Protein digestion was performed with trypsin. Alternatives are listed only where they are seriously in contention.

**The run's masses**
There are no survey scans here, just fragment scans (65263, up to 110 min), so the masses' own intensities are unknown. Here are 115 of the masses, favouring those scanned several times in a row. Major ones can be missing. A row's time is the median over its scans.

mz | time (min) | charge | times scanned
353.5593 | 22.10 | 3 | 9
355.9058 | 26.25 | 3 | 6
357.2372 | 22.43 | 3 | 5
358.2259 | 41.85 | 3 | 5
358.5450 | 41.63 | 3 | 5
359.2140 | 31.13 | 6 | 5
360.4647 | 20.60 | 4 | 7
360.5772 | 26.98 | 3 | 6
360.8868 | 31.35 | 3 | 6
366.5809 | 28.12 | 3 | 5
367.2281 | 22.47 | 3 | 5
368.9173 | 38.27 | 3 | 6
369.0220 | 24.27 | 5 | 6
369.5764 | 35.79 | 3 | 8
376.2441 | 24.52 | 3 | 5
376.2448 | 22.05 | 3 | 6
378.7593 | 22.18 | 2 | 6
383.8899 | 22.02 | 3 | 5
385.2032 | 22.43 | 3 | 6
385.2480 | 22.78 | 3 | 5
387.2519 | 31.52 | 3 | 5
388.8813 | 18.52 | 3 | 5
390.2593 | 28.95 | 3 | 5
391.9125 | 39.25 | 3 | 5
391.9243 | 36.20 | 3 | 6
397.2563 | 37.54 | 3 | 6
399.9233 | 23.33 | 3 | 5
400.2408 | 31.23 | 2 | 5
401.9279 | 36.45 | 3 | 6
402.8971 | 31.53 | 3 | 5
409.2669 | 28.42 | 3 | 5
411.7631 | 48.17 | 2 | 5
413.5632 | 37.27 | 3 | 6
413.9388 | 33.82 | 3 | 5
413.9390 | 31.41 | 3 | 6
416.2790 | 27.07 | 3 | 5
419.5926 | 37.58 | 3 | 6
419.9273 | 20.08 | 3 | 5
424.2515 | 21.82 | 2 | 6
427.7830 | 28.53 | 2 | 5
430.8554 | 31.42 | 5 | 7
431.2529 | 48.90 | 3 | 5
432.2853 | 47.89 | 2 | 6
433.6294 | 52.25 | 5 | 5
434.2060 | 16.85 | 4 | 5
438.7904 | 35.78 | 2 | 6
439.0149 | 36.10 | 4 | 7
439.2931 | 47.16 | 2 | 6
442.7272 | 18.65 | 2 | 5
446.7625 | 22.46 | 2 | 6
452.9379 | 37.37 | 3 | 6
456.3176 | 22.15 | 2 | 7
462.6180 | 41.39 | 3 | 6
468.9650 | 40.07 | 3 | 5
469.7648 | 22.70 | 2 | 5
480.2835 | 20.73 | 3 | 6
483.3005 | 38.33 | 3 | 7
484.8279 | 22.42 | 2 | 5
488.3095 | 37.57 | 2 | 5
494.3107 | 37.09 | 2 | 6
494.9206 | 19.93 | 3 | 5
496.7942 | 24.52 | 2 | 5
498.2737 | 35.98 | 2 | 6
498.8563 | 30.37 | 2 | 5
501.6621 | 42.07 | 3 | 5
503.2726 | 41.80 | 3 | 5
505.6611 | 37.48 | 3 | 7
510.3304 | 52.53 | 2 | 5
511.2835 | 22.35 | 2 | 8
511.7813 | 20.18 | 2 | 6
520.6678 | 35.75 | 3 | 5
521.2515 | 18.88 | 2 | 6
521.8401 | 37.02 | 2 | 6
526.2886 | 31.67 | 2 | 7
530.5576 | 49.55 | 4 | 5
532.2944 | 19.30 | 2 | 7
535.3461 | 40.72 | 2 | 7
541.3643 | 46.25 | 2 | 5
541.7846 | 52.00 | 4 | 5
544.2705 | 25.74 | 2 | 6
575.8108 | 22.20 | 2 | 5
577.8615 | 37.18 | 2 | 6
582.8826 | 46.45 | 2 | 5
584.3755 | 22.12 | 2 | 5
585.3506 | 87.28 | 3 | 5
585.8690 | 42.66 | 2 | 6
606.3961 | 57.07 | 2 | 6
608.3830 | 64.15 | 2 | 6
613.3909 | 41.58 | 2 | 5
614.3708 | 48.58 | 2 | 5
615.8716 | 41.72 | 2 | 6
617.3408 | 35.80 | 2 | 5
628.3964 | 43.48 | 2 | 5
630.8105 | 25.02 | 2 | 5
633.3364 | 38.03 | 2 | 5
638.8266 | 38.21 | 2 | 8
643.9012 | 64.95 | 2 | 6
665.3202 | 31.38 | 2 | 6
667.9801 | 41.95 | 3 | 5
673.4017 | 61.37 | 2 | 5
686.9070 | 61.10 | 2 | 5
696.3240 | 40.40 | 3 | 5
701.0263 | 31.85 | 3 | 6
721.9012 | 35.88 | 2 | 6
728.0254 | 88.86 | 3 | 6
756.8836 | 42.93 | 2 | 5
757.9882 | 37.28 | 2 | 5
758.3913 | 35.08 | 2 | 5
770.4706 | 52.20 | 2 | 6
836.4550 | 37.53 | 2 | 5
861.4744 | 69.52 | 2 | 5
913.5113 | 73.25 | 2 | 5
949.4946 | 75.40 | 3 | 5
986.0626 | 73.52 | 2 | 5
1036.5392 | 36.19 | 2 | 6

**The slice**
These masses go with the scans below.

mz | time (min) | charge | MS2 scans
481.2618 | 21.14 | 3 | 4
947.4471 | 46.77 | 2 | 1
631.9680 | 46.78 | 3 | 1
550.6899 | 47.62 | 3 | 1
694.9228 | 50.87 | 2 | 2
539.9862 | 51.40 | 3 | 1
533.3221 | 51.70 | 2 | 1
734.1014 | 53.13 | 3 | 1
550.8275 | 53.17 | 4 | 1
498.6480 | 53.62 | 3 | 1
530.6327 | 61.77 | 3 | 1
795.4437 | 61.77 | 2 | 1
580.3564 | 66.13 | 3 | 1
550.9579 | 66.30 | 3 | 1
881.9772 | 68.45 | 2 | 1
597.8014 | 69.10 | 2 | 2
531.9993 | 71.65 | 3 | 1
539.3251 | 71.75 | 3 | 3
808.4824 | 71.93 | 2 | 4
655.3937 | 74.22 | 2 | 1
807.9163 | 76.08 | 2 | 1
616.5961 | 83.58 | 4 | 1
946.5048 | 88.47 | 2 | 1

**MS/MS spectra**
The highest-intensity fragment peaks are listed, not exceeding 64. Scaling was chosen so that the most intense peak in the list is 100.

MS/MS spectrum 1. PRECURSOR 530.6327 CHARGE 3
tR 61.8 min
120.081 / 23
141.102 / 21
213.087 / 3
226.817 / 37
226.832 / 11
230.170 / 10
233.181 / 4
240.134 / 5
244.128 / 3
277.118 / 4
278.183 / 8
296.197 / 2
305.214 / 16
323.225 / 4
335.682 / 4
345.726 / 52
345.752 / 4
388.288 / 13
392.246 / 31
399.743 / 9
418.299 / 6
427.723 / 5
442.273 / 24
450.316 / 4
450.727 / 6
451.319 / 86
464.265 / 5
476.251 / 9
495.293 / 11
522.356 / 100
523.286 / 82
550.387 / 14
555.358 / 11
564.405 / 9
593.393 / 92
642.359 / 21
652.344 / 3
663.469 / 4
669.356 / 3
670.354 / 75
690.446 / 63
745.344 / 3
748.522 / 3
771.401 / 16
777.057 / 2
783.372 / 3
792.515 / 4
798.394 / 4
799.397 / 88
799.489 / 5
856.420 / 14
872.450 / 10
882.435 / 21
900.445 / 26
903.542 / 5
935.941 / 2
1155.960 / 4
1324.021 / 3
Annotation: 120.08 immonium F | 240.13 int(PAA) | 277.12 int(FE) | 305.21 intact tag | 345.73 y4++ | 392.25 b1 | 451.32 y1 | 495.29 a2 | 522.36 y2 | 523.29 b2 | 593.39 y3 | 642.36 a3 | 652.34 b3-H2O | 670.35 b3 | 690.45 y4 | 771.40 a4 | 799.40 b4 | 872.45 a5 | 882.44 b5-H2O | 900.45 b5
Proposed peptide: [TMTpro]-SMFETPAAK[TMTpro] (99%)

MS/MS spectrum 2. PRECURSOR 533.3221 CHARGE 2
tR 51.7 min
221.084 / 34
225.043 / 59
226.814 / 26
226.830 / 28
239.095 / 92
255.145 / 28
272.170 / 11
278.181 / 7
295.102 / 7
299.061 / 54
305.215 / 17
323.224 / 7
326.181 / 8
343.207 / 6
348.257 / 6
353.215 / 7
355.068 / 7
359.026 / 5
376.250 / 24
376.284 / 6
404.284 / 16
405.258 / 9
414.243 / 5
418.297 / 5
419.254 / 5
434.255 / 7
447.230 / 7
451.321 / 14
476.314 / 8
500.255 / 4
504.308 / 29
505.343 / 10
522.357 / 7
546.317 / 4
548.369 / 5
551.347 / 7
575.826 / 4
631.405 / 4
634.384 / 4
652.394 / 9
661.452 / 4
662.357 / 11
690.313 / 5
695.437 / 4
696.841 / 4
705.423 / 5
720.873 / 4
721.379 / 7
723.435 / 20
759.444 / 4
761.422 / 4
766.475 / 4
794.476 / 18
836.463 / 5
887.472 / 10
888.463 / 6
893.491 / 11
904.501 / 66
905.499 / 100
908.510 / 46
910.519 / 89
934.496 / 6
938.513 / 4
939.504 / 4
Annotation: 255.15 y2-NH3 | 272.17 y2 | 305.22 intact tag | 326.18 y3-NH3 | 343.21 y3 | 376.28 a1 | 404.28 b1 | 414.24 y4 | 551.35 b2 | 634.38 b3-H2O | 652.39 b3 | 662.36 y6 | 695.44 a4 | 705.42 b4-H2O | 723.44 b4
Proposed peptide: [TMTpro]-VFTAAPR (90%)

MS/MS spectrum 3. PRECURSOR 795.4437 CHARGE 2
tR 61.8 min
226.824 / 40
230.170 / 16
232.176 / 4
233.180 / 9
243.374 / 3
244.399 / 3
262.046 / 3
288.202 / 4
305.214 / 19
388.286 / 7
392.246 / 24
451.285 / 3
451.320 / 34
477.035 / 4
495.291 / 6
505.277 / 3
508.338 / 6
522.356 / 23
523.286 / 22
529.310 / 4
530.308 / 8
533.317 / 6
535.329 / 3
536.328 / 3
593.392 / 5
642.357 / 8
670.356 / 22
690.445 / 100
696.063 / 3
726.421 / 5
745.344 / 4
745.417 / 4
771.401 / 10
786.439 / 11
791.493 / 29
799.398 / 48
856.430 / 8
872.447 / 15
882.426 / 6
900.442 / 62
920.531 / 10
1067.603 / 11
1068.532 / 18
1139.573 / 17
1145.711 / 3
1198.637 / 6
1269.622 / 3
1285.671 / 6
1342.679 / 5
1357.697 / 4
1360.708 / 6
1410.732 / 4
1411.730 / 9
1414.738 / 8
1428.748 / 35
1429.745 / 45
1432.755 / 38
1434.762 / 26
The same neutral mass as scan 1, in a different charge state and at about the same time. Shared peaks include that scan's b2, b3, b4, b5, y1, y2, y3 and y4.
Annotation: 305.21 intact tag | 392.25 b1 | 451.32 y1 | 495.29 a2 | 505.28 b2-H2O | 522.36 y2 | 523.29 b2 | 593.39 y3 | 642.36 a3 | 670.36 b3 | 690.45 y4 | 771.40 a4 | 786.44 p-H2O++ | 791.49 y5 | 799.40 b4 | 872.45 a5 | 882.43 b5-H2O | 900.44 b5 | 920.53 y6 | 1067.60 y7 | 1068.53 b7 | 1139.57 b8 | 1198.64 y8
Proposed peptide: [TMTpro]-SMFETPAAK[TMTpro] (99%)

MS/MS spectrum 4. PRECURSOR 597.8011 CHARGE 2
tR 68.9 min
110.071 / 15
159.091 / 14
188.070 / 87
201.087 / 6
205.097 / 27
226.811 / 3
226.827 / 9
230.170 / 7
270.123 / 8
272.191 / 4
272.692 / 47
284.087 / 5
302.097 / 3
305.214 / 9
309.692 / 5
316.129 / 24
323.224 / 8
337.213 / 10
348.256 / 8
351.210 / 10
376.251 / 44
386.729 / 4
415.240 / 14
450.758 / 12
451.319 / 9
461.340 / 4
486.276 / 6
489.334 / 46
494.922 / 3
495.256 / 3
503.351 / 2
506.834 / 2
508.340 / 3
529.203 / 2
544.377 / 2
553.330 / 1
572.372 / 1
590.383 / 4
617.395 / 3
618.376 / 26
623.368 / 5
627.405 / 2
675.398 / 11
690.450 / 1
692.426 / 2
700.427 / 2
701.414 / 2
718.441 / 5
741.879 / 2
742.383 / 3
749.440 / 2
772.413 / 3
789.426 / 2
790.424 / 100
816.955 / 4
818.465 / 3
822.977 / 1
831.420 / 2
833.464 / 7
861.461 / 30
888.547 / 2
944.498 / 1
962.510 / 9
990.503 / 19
Annotation: 159.09 immonium W | 201.09 int(AE) | 205.10 y1 | 284.09 int(EGD-H2O) | 302.10 int(EGD) | 305.21 intact tag | 316.13 y2-H2O | 348.26 a1 | 376.25 b1 | 461.34 a2 | 489.33 b2 | 590.38 a3 | 618.38 b3 | 675.40 b4 | 772.41 b5-H2O | 790.42 b5 | 833.46 a6 | 861.46 b6 | 962.51 a7 | 990.50 b7
Proposed peptide: [TMTpro]-ALEGDAEW (99%)

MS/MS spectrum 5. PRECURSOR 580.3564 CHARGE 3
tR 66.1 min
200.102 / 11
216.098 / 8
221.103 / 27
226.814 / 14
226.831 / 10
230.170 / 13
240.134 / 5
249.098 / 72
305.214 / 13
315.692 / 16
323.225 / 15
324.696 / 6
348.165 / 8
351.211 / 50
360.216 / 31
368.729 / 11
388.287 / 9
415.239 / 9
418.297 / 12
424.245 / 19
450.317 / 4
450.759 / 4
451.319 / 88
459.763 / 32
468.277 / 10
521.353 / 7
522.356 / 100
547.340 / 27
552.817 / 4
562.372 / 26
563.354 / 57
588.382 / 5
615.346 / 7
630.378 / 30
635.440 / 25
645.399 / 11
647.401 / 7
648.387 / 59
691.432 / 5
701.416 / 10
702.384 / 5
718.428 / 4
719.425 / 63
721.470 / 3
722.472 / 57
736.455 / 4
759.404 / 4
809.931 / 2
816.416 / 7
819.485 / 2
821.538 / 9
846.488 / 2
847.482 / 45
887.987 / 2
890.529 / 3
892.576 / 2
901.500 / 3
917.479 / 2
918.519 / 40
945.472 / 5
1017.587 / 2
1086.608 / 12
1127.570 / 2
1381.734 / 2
Annotation: 200.10 int(AQ) | 305.21 intact tag | 418.30 b1 | 451.32 y1 | 522.36 y2 | 547.34 b2 | 630.38 b3-H2O | 635.44 y3 | 648.39 b3 | 691.43 a4 | 701.42 b4-H2O | 719.43 b4 | 722.47 y4 | 819.49 a5 | 821.54 y5 | 847.48 b5 | 890.53 a6 | 892.58 y6 | 901.50 b6-NH3 | 918.52 b6 | 1017.59 b7 | 1086.61 b8-H2O
Proposed peptide: [TMTpro]-LETAQAVSLAK[TMTpro] (99%)

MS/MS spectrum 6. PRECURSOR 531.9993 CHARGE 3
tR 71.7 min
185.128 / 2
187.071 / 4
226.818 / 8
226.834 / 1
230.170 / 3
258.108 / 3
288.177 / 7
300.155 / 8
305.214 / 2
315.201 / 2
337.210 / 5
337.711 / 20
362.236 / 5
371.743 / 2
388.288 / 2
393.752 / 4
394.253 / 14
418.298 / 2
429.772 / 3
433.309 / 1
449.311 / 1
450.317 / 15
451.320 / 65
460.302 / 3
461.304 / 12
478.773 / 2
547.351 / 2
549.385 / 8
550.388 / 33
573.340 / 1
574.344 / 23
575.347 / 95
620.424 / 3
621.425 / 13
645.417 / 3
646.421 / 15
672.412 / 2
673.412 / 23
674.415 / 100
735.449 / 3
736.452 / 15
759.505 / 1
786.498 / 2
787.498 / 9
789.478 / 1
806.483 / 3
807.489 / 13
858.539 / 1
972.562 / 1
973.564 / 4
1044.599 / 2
Annotation: 185.13 int(LA) | 187.07 int(AD) | 258.11 int(ADA) | 300.16 int(LAD) | 305.21 intact tag | 362.24 b1 | 433.31 a2 | 451.32 y1 | 461.30 b2 | 547.35 a3 | 550.39 y2 | 575.35 b3 | 621.43 y3 | 646.42 a4 | 674.42 b4 | 736.45 y4 | 759.51 a5 | 787.50 b5 | 789.48 y5-H2O | 807.49 y5 | 858.54 b6 | 973.56 b7 | 1044.60 b8
Proposed peptide: [TMTpro]-GVNVLADAVK[TMTpro] (99%)

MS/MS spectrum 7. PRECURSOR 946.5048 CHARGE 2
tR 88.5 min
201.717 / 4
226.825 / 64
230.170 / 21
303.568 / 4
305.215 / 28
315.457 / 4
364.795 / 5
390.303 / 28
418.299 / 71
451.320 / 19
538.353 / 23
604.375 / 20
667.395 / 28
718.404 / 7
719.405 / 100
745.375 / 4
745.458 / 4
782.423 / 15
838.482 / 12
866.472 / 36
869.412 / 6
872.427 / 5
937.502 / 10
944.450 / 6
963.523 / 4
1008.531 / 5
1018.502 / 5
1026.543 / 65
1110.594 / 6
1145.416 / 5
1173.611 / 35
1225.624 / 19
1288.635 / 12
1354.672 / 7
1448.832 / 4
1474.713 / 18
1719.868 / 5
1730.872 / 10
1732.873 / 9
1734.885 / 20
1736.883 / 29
Annotation: 305.22 intact tag | 390.30 a1 | 418.30 b1 | 451.32 y1 | 538.35 y2 | 604.38 b2 | 667.40 y3 | 719.41 b3 | 782.42 y4 | 838.48 a4 | 866.47 b4 | 937.50 p-H2O++ | 963.52 b5 | 1008.53 y6-H2O | 1026.54 y6 | 1110.59 b6 | 1173.61 y7 | 1225.62 b7 | 1288.64 y8 | 1354.67 b8 | 1474.71 y9
Proposed peptide: [TMTpro]-IWDFPFDESK[TMTpro] (99%)

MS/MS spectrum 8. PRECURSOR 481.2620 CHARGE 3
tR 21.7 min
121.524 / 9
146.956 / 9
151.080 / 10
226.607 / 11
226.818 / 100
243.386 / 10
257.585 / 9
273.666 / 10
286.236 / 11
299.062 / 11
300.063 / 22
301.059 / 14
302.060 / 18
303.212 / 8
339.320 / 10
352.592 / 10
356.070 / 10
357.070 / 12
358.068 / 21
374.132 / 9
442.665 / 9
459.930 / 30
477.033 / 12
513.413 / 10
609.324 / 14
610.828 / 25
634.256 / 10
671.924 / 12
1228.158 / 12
Annotation: nothing assigned
Proposed peptide: none found

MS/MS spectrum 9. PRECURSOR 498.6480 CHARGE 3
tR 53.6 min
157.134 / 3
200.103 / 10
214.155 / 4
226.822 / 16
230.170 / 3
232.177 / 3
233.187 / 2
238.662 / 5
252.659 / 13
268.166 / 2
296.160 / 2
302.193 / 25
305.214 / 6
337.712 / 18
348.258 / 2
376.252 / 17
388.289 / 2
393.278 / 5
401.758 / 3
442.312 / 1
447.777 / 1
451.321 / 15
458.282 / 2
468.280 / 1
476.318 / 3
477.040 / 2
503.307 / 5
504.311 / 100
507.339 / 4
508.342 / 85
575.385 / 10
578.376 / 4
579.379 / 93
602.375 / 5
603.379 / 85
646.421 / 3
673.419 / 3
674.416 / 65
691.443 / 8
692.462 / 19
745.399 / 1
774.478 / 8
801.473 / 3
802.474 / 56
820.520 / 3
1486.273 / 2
Annotation: 200.10 int(AQ) | 305.21 intact tag | 348.26 a1 | 376.25 b1 | 451.32 y1 | 476.32 a2 | 504.31 b2 | 508.34 y2 | 575.39 a3 | 579.38 y3 | 603.38 b3 | 646.42 a4 | 674.42 b4 | 692.46 y4 | 774.48 a5 | 802.47 b5 | 820.52 y5
Proposed peptide: [TMTpro]-AQVAQIAGK[TMTpro] (99%)

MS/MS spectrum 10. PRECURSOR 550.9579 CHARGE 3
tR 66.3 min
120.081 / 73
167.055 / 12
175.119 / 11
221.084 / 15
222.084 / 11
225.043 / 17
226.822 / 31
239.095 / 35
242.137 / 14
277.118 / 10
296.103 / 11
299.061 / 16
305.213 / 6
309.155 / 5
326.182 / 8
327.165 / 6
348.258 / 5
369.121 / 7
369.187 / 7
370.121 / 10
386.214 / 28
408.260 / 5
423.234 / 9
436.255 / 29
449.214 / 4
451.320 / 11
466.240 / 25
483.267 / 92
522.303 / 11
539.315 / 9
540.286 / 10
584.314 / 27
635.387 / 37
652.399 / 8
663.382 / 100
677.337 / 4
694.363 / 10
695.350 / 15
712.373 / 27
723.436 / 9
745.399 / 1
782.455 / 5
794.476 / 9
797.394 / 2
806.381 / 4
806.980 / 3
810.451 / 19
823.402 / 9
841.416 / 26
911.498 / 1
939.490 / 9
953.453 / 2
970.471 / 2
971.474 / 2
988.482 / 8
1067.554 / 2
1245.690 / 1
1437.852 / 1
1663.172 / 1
Annotation: 120.08 immonium F | 175.12 y1 | 242.14 y4++ | 277.12 int(FE) | 305.21 intact tag | 309.16 int(PPN) | 327.17 int(QTP) | 369.19 y3-NH3 | 386.21 y3 | 408.26 a1 | 436.26 b1 | 466.24 y4-NH3 | 483.27 y4 | 522.30 a2 | 584.31 y5 | 635.39 a3 | 663.38 b3 | 694.36 y6-H2O | 695.35 y6-NH3 | 712.37 y6 | 782.46 a4 | 810.45 b4 | 823.40 y7-H2O | 841.42 y7 | 911.50 a5 | 939.49 b5 | 970.47 y8-H2O | 971.47 y8-H2O isotope | 988.48 y8 | 1067.55 b6
Proposed peptide: [TMTpro]-MNIFEQTPPNR (99%)

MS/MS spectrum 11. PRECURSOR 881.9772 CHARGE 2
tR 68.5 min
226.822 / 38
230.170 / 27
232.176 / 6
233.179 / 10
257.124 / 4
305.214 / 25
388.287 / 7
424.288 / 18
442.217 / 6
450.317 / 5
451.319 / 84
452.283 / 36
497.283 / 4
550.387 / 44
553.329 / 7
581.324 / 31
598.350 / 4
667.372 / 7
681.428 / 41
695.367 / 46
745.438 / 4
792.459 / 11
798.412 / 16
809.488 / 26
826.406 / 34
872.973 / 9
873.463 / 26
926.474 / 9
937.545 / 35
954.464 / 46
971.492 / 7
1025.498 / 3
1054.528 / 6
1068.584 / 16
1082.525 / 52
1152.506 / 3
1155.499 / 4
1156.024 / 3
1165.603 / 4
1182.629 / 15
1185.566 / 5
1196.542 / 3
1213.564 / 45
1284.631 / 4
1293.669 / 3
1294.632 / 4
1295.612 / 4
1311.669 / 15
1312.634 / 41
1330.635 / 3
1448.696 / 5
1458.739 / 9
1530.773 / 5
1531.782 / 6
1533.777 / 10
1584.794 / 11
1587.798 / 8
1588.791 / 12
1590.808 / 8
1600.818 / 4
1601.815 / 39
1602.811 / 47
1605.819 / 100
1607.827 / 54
Annotation: 257.12 int(GAQ) | 305.21 intact tag | 424.29 a1 | 451.32 y1 | 452.28 b1 | 550.39 y2 | 553.33 a2 | 581.32 b2 | 667.37 a3 | 681.43 y3 | 695.37 b3 | 792.46 y4-NH3 | 798.41 a4 | 809.49 y4 | 826.41 b4 | 872.97 p-H2O++ | 873.46 p-NH3++ | 926.47 a6 | 937.55 y6 | 954.46 b6 | 1054.53 a7 | 1068.58 y7 | 1082.53 b7 | 1165.60 y8-NH3 | 1182.63 y8 | 1185.57 a8 | 1196.54 b8-NH3 | 1213.56 b8 | 1284.63 a9 | 1293.67 y9-H2O | 1294.63 b9-H2O | 1295.61 b9-NH3 | 1311.67 y9 | 1312.63 b9
Proposed peptide: [TMTpro]-FENMGAQMVK[TMTpro] (99%)

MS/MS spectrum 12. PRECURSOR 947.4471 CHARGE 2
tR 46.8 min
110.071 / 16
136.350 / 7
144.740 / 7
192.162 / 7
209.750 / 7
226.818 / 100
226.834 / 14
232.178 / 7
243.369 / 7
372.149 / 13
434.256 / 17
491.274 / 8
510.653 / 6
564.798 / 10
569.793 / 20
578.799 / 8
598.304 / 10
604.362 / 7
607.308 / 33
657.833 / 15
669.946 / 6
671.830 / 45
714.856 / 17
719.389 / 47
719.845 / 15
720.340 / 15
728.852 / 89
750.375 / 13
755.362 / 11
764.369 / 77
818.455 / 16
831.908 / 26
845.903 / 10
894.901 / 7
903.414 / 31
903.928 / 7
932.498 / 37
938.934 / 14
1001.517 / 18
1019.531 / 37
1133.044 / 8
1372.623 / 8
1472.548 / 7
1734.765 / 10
Annotation: 110.07 immonium H | 372.15 int(GENA) | 434.26 b1 | 491.27 b2 | 569.79 b8-H2O++ | 578.80 b8++ | 598.30 b9-H2O++ | 604.36 b3 | 607.31 b9++ | 671.83 b10++ | 719.39 b4 | 719.85 b11-H2O++ | 720.34 b11-NH3++ | 728.85 b11++ | 755.36 b12-H2O++ | 764.37 b12++ | 818.46 b5 | 845.90 b13++ | 932.50 b6 | 938.93 p-NH3++ | 1001.52 b7-H2O | 1019.53 b7
Proposed peptide: [TMTpro]-EGLDVNSHGENAYNA (99%)

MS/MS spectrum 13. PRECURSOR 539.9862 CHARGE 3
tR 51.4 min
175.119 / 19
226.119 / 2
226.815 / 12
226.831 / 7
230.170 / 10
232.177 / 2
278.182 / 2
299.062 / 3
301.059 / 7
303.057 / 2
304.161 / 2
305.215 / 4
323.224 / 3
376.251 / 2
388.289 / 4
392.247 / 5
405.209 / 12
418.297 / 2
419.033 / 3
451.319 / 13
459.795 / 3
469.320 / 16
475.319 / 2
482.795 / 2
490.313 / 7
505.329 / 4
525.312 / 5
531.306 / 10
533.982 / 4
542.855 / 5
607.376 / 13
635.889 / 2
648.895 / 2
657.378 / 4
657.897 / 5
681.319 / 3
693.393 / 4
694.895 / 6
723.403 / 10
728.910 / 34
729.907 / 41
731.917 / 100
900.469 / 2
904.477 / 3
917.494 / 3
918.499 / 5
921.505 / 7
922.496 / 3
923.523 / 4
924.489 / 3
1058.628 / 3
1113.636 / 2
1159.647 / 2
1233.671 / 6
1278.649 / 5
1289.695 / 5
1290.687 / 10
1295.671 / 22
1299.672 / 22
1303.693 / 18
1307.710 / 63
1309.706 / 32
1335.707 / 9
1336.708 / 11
Annotation: 175.12 y1 | 304.16 y2 | 305.22 intact tag | 392.25 b1 | 405.21 y3 | 469.32 b3++ | 505.33 b2 | 533.98 p-H2O+++ | 542.86 b4++ | 607.38 b5++ | 648.90 b6-H2O++ | 657.90 b6++ | 681.32 y5
Proposed peptide: [TMTpro]-SLK[TMTpro]FETER (90%)

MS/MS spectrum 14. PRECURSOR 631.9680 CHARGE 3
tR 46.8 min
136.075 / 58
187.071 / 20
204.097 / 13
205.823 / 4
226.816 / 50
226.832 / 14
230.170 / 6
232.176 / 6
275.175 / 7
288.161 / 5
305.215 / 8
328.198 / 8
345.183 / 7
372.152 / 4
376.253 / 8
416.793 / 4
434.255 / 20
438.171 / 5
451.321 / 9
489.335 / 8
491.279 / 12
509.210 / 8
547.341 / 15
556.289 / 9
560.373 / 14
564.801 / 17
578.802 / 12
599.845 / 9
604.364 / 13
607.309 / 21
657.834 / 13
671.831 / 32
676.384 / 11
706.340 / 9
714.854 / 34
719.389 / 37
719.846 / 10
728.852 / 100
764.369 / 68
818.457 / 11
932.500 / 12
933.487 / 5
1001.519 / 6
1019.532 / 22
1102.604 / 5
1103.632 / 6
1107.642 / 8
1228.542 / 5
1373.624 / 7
The same neutral mass as scan 12, at another charge and at about the same time. The peaks in common include that scan's b5, b6, b7, b8++, b9++, b10++, b11++ and b12++.
Annotation: 136.08 immonium Y | 187.07 y2-NH3 | 204.10 y2 | 305.22 intact tag | 372.15 int(GENA) | 434.26 b1 | 438.17 int(HGEN) | 491.28 b2 | 578.80 b8++ | 604.36 b3 | 607.31 b9++ | 671.83 b10++ | 719.39 b4 | 719.85 b11-H2O++ | 728.85 b11++ | 764.37 b12++ | 818.46 b5 | 932.50 b6 | 1001.52 b7-H2O | 1019.53 b7
Proposed peptide: [TMTpro]-EGLDVNSHGENAYNA (99%)

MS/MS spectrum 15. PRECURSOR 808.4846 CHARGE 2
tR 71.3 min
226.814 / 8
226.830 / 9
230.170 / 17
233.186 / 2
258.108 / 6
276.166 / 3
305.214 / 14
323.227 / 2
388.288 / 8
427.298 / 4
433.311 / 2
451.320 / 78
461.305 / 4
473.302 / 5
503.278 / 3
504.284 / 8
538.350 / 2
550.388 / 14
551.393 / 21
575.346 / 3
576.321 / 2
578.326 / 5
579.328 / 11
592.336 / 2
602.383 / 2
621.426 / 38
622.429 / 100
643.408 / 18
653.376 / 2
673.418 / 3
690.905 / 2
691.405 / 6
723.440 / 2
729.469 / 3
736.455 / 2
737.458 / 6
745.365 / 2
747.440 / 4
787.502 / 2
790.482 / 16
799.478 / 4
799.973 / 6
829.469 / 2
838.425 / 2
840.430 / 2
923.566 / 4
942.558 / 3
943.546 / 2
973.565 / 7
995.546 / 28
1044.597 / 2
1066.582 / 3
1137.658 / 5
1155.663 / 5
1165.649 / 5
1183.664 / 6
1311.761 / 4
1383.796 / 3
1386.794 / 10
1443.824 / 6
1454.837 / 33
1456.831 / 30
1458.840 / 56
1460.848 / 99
Relative to scan 6, the neutral mass is about 21.98 Da heavier. Recurring here: scan 6's b2, b3, b5, y1, y2 and y3. Shifted by that mass: that scan's b7 to 995.55, b8 to 1066.58, y5 to 829.47.
Annotation: 305.21 intact tag | 433.31 a2 | 451.32 y1 | 461.31 b2 | 550.39 y2 | 575.35 b3 | 621.43 y3 | 787.50 b5 | 799.48 p-H2O++ | 799.97 p-NH3++ | 829.47 y5 | 942.56 y6 | 995.55 b7 | 1066.58 b8 | 1137.66 y8-H2O | 1155.66 y8 | 1165.65 b9
Proposed peptide: [TMTpro]-GVNVLADAVK[TMTpro] plus a sodium ion in place of a proton (+21.982 Da), site not determined (90%)

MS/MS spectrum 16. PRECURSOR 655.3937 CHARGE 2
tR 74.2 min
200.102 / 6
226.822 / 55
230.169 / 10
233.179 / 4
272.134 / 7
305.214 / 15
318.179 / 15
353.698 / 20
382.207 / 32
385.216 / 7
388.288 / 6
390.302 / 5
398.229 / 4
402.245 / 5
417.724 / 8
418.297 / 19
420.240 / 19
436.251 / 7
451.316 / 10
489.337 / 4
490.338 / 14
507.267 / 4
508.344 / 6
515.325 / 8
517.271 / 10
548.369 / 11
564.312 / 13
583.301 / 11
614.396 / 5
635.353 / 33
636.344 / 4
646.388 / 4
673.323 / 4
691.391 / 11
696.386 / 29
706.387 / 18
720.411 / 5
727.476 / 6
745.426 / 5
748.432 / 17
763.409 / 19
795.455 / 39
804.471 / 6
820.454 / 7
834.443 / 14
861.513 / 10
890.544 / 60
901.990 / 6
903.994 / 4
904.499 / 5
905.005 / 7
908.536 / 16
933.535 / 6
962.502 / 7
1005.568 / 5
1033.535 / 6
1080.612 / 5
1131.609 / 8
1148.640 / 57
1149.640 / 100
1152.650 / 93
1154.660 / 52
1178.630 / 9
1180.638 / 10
Annotation: 272.13 y2-NH3 | 305.21 intact tag | 385.22 y3-NH3 | 402.25 y3 | 420.24 b1 | 515.33 y4 | 583.30 b2 | 614.40 y5 | 646.39 p-H2O++ | 696.39 b3 | 727.48 y6 | 795.46 b4 | 890.54 y7 | 908.54 b5
Proposed peptide: [TMTpro]-DYIVLLNR (99%)

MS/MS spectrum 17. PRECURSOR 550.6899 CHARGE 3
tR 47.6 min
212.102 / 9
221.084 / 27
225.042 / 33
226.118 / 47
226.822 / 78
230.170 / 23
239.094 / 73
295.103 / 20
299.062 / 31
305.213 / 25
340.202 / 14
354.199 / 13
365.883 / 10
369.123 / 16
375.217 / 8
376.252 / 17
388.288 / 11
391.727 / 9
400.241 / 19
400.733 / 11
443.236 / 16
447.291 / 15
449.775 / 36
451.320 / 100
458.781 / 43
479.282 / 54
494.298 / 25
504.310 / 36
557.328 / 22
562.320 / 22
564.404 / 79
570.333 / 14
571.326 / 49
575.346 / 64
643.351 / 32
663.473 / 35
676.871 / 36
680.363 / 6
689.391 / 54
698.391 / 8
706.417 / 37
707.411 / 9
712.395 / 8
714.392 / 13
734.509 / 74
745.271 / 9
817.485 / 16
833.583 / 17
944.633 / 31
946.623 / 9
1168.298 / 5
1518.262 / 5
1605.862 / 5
Annotation: 305.21 intact tag | 400.24 b6-H2O++ | 400.73 b6-NH3++ | 449.78 b7-H2O++ | 451.32 y1 | 458.78 b7++ | 494.30 b8++ | 564.40 y2 | 663.47 y3 | 734.51 y4 | 817.49 b6 | 833.58 y5
Proposed peptide: AAGANK[TMTpro]VAVIK[TMTpro] (99%)

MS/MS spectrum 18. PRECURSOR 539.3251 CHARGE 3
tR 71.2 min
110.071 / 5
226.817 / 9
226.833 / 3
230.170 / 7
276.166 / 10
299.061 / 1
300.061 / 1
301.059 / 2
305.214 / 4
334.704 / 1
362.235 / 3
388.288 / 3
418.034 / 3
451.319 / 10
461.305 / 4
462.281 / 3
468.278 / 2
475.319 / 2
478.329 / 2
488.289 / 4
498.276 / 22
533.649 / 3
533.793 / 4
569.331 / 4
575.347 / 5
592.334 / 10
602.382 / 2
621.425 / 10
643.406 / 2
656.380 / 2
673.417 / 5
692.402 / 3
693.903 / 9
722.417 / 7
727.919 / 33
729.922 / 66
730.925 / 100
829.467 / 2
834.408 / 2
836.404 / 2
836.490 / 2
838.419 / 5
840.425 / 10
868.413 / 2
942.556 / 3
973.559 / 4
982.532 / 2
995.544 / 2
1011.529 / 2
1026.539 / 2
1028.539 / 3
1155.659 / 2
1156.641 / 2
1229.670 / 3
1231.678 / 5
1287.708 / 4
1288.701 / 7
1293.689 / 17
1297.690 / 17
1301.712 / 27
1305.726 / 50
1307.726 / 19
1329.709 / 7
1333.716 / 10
Annotation: 305.21 intact tag | 362.24 b1 | 451.32 y1 | 461.31 b2 | 533.65 p-NH3+++ | 569.33 y8-H2O++ | 575.35 b3 | 621.43 y3 | 829.47 y5 | 942.56 y6 | 995.54 b7 | 1155.66 y8
Proposed peptide: [TMTpro]-GVNVLADAVK[TMTpro] with a sodium ion in place of a proton (+21.982 Da); the site is not settled (40%)

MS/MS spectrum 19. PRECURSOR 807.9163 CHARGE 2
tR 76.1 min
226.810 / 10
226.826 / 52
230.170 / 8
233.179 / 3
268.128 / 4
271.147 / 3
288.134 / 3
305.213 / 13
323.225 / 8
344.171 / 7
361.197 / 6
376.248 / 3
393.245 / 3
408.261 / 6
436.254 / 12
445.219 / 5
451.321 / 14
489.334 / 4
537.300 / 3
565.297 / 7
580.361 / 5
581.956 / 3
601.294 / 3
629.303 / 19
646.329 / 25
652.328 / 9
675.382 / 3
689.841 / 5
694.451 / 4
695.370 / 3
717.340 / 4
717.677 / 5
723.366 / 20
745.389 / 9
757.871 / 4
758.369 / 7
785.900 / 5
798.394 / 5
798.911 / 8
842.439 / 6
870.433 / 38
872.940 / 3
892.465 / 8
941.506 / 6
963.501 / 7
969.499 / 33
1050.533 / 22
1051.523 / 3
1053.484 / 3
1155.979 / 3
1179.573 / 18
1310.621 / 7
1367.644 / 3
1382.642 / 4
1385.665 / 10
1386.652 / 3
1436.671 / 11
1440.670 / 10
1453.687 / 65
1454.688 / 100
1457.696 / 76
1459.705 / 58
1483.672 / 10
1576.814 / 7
Annotation: 305.21 intact tag | 344.17 y2-NH3 | 361.20 y2 | 408.26 a1 | 436.25 b1 | 445.22 y3-NH3 | 537.30 a2 | 565.30 b2 | 629.30 y5-NH3 | 646.33 y5 | 652.33 b3 | 695.37 a4 | 723.37 b4 | 798.91 p-H2O++ | 842.44 a5 | 870.43 b5 | 892.47 y7 | 941.51 a6 | 963.50 y8 | 969.50 b6 | 1050.53 y9 | 1179.57 y10
Proposed peptide: [TMTpro]-MESAFVPSTWR (99%)

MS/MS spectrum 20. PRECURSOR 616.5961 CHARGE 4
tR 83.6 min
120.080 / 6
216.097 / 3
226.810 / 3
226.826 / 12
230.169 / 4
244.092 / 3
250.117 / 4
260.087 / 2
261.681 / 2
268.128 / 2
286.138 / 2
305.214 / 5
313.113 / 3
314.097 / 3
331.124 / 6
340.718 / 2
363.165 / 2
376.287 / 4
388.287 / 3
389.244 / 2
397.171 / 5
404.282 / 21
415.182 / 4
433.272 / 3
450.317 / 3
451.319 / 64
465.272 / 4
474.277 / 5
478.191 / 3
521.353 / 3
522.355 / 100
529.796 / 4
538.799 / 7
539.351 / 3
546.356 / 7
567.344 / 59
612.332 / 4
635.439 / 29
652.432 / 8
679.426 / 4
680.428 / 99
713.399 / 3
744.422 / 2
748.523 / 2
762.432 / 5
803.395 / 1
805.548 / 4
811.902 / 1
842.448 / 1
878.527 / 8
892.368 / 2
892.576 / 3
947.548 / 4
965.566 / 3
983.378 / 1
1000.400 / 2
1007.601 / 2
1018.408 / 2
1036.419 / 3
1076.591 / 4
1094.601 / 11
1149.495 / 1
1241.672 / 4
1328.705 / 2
Annotation: 120.08 immonium F | 216.10 int(SQ) | 244.09 int(QD) | 260.09 int(DSG) | 261.68 y2++ | 268.13 int(PTS-H2O) | 286.14 int(PTS) | 305.21 intact tag | 313.11 int(SQD-H2O) | 331.12 int(SQD) | 363.17 int(FSQ) | 376.29 a1 | 404.28 b1 | 415.18 int(PTSE) | 451.32 y1 | 478.19 int(FSQD) | 522.36 y2 | 539.35 a2 | 567.34 b2 | 612.33 p-NH3++++ | 635.44 y3 | 652.43 a3 | 680.43 b3 | 748.52 y4 | 805.55 y5 | 878.53 b5 | 892.58 y6 | 947.55 b6-H2O | 965.57 b6 | 1007.60 y7 | 1076.59 b7-H2O | 1094.60 b7 | 1241.67 b8 | 1328.71 b9
Proposed peptide: [TMTpro]-VYLPTSEFSQDSGLIAK[TMTpro] (99%)

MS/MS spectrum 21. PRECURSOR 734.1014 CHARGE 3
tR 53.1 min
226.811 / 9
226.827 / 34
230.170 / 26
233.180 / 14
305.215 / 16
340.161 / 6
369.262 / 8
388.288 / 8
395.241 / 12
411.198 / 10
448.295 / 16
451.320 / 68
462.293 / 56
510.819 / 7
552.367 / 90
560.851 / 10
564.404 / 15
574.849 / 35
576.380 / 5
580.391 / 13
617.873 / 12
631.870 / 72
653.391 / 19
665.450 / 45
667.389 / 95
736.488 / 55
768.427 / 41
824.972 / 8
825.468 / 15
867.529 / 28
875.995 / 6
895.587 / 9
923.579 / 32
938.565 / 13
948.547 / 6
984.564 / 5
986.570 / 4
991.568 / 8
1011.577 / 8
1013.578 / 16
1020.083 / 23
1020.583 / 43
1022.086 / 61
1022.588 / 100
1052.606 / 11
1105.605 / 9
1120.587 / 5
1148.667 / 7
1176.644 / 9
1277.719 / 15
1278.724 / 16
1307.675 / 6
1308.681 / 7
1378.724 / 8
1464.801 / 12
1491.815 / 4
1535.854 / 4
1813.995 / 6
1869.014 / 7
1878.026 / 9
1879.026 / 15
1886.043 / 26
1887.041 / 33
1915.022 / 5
Annotation: 305.22 intact tag | 340.16 int(PQN) | 369.26 b1++ | 411.20 int(PQNA) | 451.32 y1 | 462.29 b3++ | 510.82 b4++ | 552.37 y2 | 574.85 b5++ | 631.87 b6++ | 665.45 y3 | 667.39 b7++ | 736.49 y4 | 768.43 b9++ | 824.97 b10++ | 825.47 b10++ isotope | 867.53 y5 | 895.59 a3 | 923.58 b3 | 938.57 y6 | 1052.61 y7 | 1277.72 y9 | 1278.72 y9 isotope | 1464.80 b8 | 1535.85 b9
Proposed peptide: [TMTpro]-K[TMTpro]GEPQNAMAITK[TMTpro] (99%)

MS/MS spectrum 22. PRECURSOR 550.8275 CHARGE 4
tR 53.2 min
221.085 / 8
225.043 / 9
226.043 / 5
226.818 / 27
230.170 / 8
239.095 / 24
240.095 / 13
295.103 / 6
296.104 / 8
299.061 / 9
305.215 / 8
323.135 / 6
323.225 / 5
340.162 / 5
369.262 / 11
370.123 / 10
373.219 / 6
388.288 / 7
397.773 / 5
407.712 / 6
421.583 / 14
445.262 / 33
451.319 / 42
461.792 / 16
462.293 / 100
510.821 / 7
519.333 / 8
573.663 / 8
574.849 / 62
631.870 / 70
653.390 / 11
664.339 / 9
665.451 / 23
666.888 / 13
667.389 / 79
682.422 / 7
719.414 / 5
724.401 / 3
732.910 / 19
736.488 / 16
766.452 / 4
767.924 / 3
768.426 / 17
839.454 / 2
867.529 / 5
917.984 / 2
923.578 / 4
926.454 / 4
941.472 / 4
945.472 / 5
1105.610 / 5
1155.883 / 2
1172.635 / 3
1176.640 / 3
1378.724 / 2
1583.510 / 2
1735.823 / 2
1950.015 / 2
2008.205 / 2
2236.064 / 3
Same neutral mass as scan 21, at another charge and at about the same time. The peaks in common include scan 21's b5++, b6++, b7++, b9++, y1, y3, y4 and y5.
Annotation: 305.22 intact tag | 340.16 int(PQN) | 369.26 b1++ | 397.77 b2++ | 451.32 y1 | 462.29 b3++ | 510.82 b4++ | 574.85 b5++ | 631.87 b6++ | 665.45 y3 | 667.39 b7++ | 724.40 b8-NH3++ | 732.91 b8++ | 736.49 y4 | 768.43 b9++ | 867.53 y5 | 923.58 b3
Proposed peptide: [TMTpro]-K[TMTpro]GEPQNAMAITK[TMTpro] (99%)

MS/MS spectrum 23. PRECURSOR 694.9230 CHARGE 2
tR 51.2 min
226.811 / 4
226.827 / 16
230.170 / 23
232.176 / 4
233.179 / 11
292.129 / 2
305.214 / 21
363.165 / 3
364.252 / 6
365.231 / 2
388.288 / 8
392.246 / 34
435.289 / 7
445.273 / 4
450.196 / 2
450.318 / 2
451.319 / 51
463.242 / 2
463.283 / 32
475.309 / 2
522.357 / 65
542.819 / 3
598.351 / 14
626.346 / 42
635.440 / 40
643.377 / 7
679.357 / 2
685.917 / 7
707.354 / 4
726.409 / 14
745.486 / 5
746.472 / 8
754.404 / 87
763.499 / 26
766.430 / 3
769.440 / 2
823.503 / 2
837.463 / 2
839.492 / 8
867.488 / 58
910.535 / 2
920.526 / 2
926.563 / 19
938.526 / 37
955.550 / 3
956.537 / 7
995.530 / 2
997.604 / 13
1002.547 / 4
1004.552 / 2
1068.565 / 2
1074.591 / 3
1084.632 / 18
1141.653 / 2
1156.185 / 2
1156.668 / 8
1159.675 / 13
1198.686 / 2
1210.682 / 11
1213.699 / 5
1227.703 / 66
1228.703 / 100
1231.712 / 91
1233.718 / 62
Annotation: 292.13 int(YQ) | 305.21 intact tag | 363.17 int(AYQ) | 364.25 a1 | 392.25 b1 | 435.29 a2 | 445.27 b2-H2O | 451.32 y1 | 463.28 b2 | 522.36 y2 | 598.35 a3 | 626.35 b3 | 635.44 y3 | 685.92 p-H2O++ | 726.41 a4 | 745.49 y4-H2O | 746.47 y4-NH3 | 754.40 b4 | 763.50 y4 | 839.49 a5 | 867.49 b5 | 910.54 a6 | 926.56 y5 | 938.53 b6 | 997.60 y6
Proposed peptide: [TMTpro]-SAYQIAK[TMTpro] (99%)

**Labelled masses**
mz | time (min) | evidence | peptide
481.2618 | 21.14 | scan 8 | not assigned
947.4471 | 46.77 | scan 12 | [TMTpro]-EGLDVNSHGENAYNA
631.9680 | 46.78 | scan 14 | [TMTpro]-EGLDVNSHGENAYNA
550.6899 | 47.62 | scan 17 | AAGANK[TMTpro]VAVIK[TMTpro]
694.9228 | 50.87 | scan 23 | [TMTpro]-SAYQIAK[TMTpro]
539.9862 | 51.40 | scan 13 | [TMTpro]-SLK[TMTpro]FETER
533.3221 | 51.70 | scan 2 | [TMTpro]-VFTAAPR
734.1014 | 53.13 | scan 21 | [TMTpro]-K[TMTpro]GEPQNAMAITK[TMTpro]
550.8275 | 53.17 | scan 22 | [TMTpro]-K[TMTpro]GEPQNAMAITK[TMTpro]
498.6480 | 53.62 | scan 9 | [TMTpro]-AQVAQIAGK[TMTpro]
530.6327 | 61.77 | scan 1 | [TMTpro]-SMFETPAAK[TMTpro]
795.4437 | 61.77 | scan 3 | [TMTpro]-SMFETPAAK[TMTpro]
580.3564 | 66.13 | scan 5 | [TMTpro]-LETAQAVSLAK[TMTpro]
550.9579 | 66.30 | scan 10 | [TMTpro]-MNIFEQTPPNR
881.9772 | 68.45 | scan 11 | [TMTpro]-FENMGAQMVK[TMTpro]
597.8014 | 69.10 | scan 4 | [TMTpro]-ALEGDAEW
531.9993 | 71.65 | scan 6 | [TMTpro]-GVNVLADAVK[TMTpro]
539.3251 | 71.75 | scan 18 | [TMTpro]-GVNVLADAVK[TMTpro] plus a sodium ion in place of a proton (+21.982 Da), site not determined (only a guess)
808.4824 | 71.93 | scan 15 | [TMTpro]-GVNVLADAVK[TMTpro] plus a sodium ion in place of a proton (+21.982 Da), site not determined
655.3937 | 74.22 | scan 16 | [TMTpro]-DYIVLLNR
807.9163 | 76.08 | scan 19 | [TMTpro]-MESAFVPSTWR
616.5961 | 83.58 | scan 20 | [TMTpro]-VYLPTSEFSQDSGLIAK[TMTpro]
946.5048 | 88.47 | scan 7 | [TMTpro]-IWDFPFDESK[TMTpro]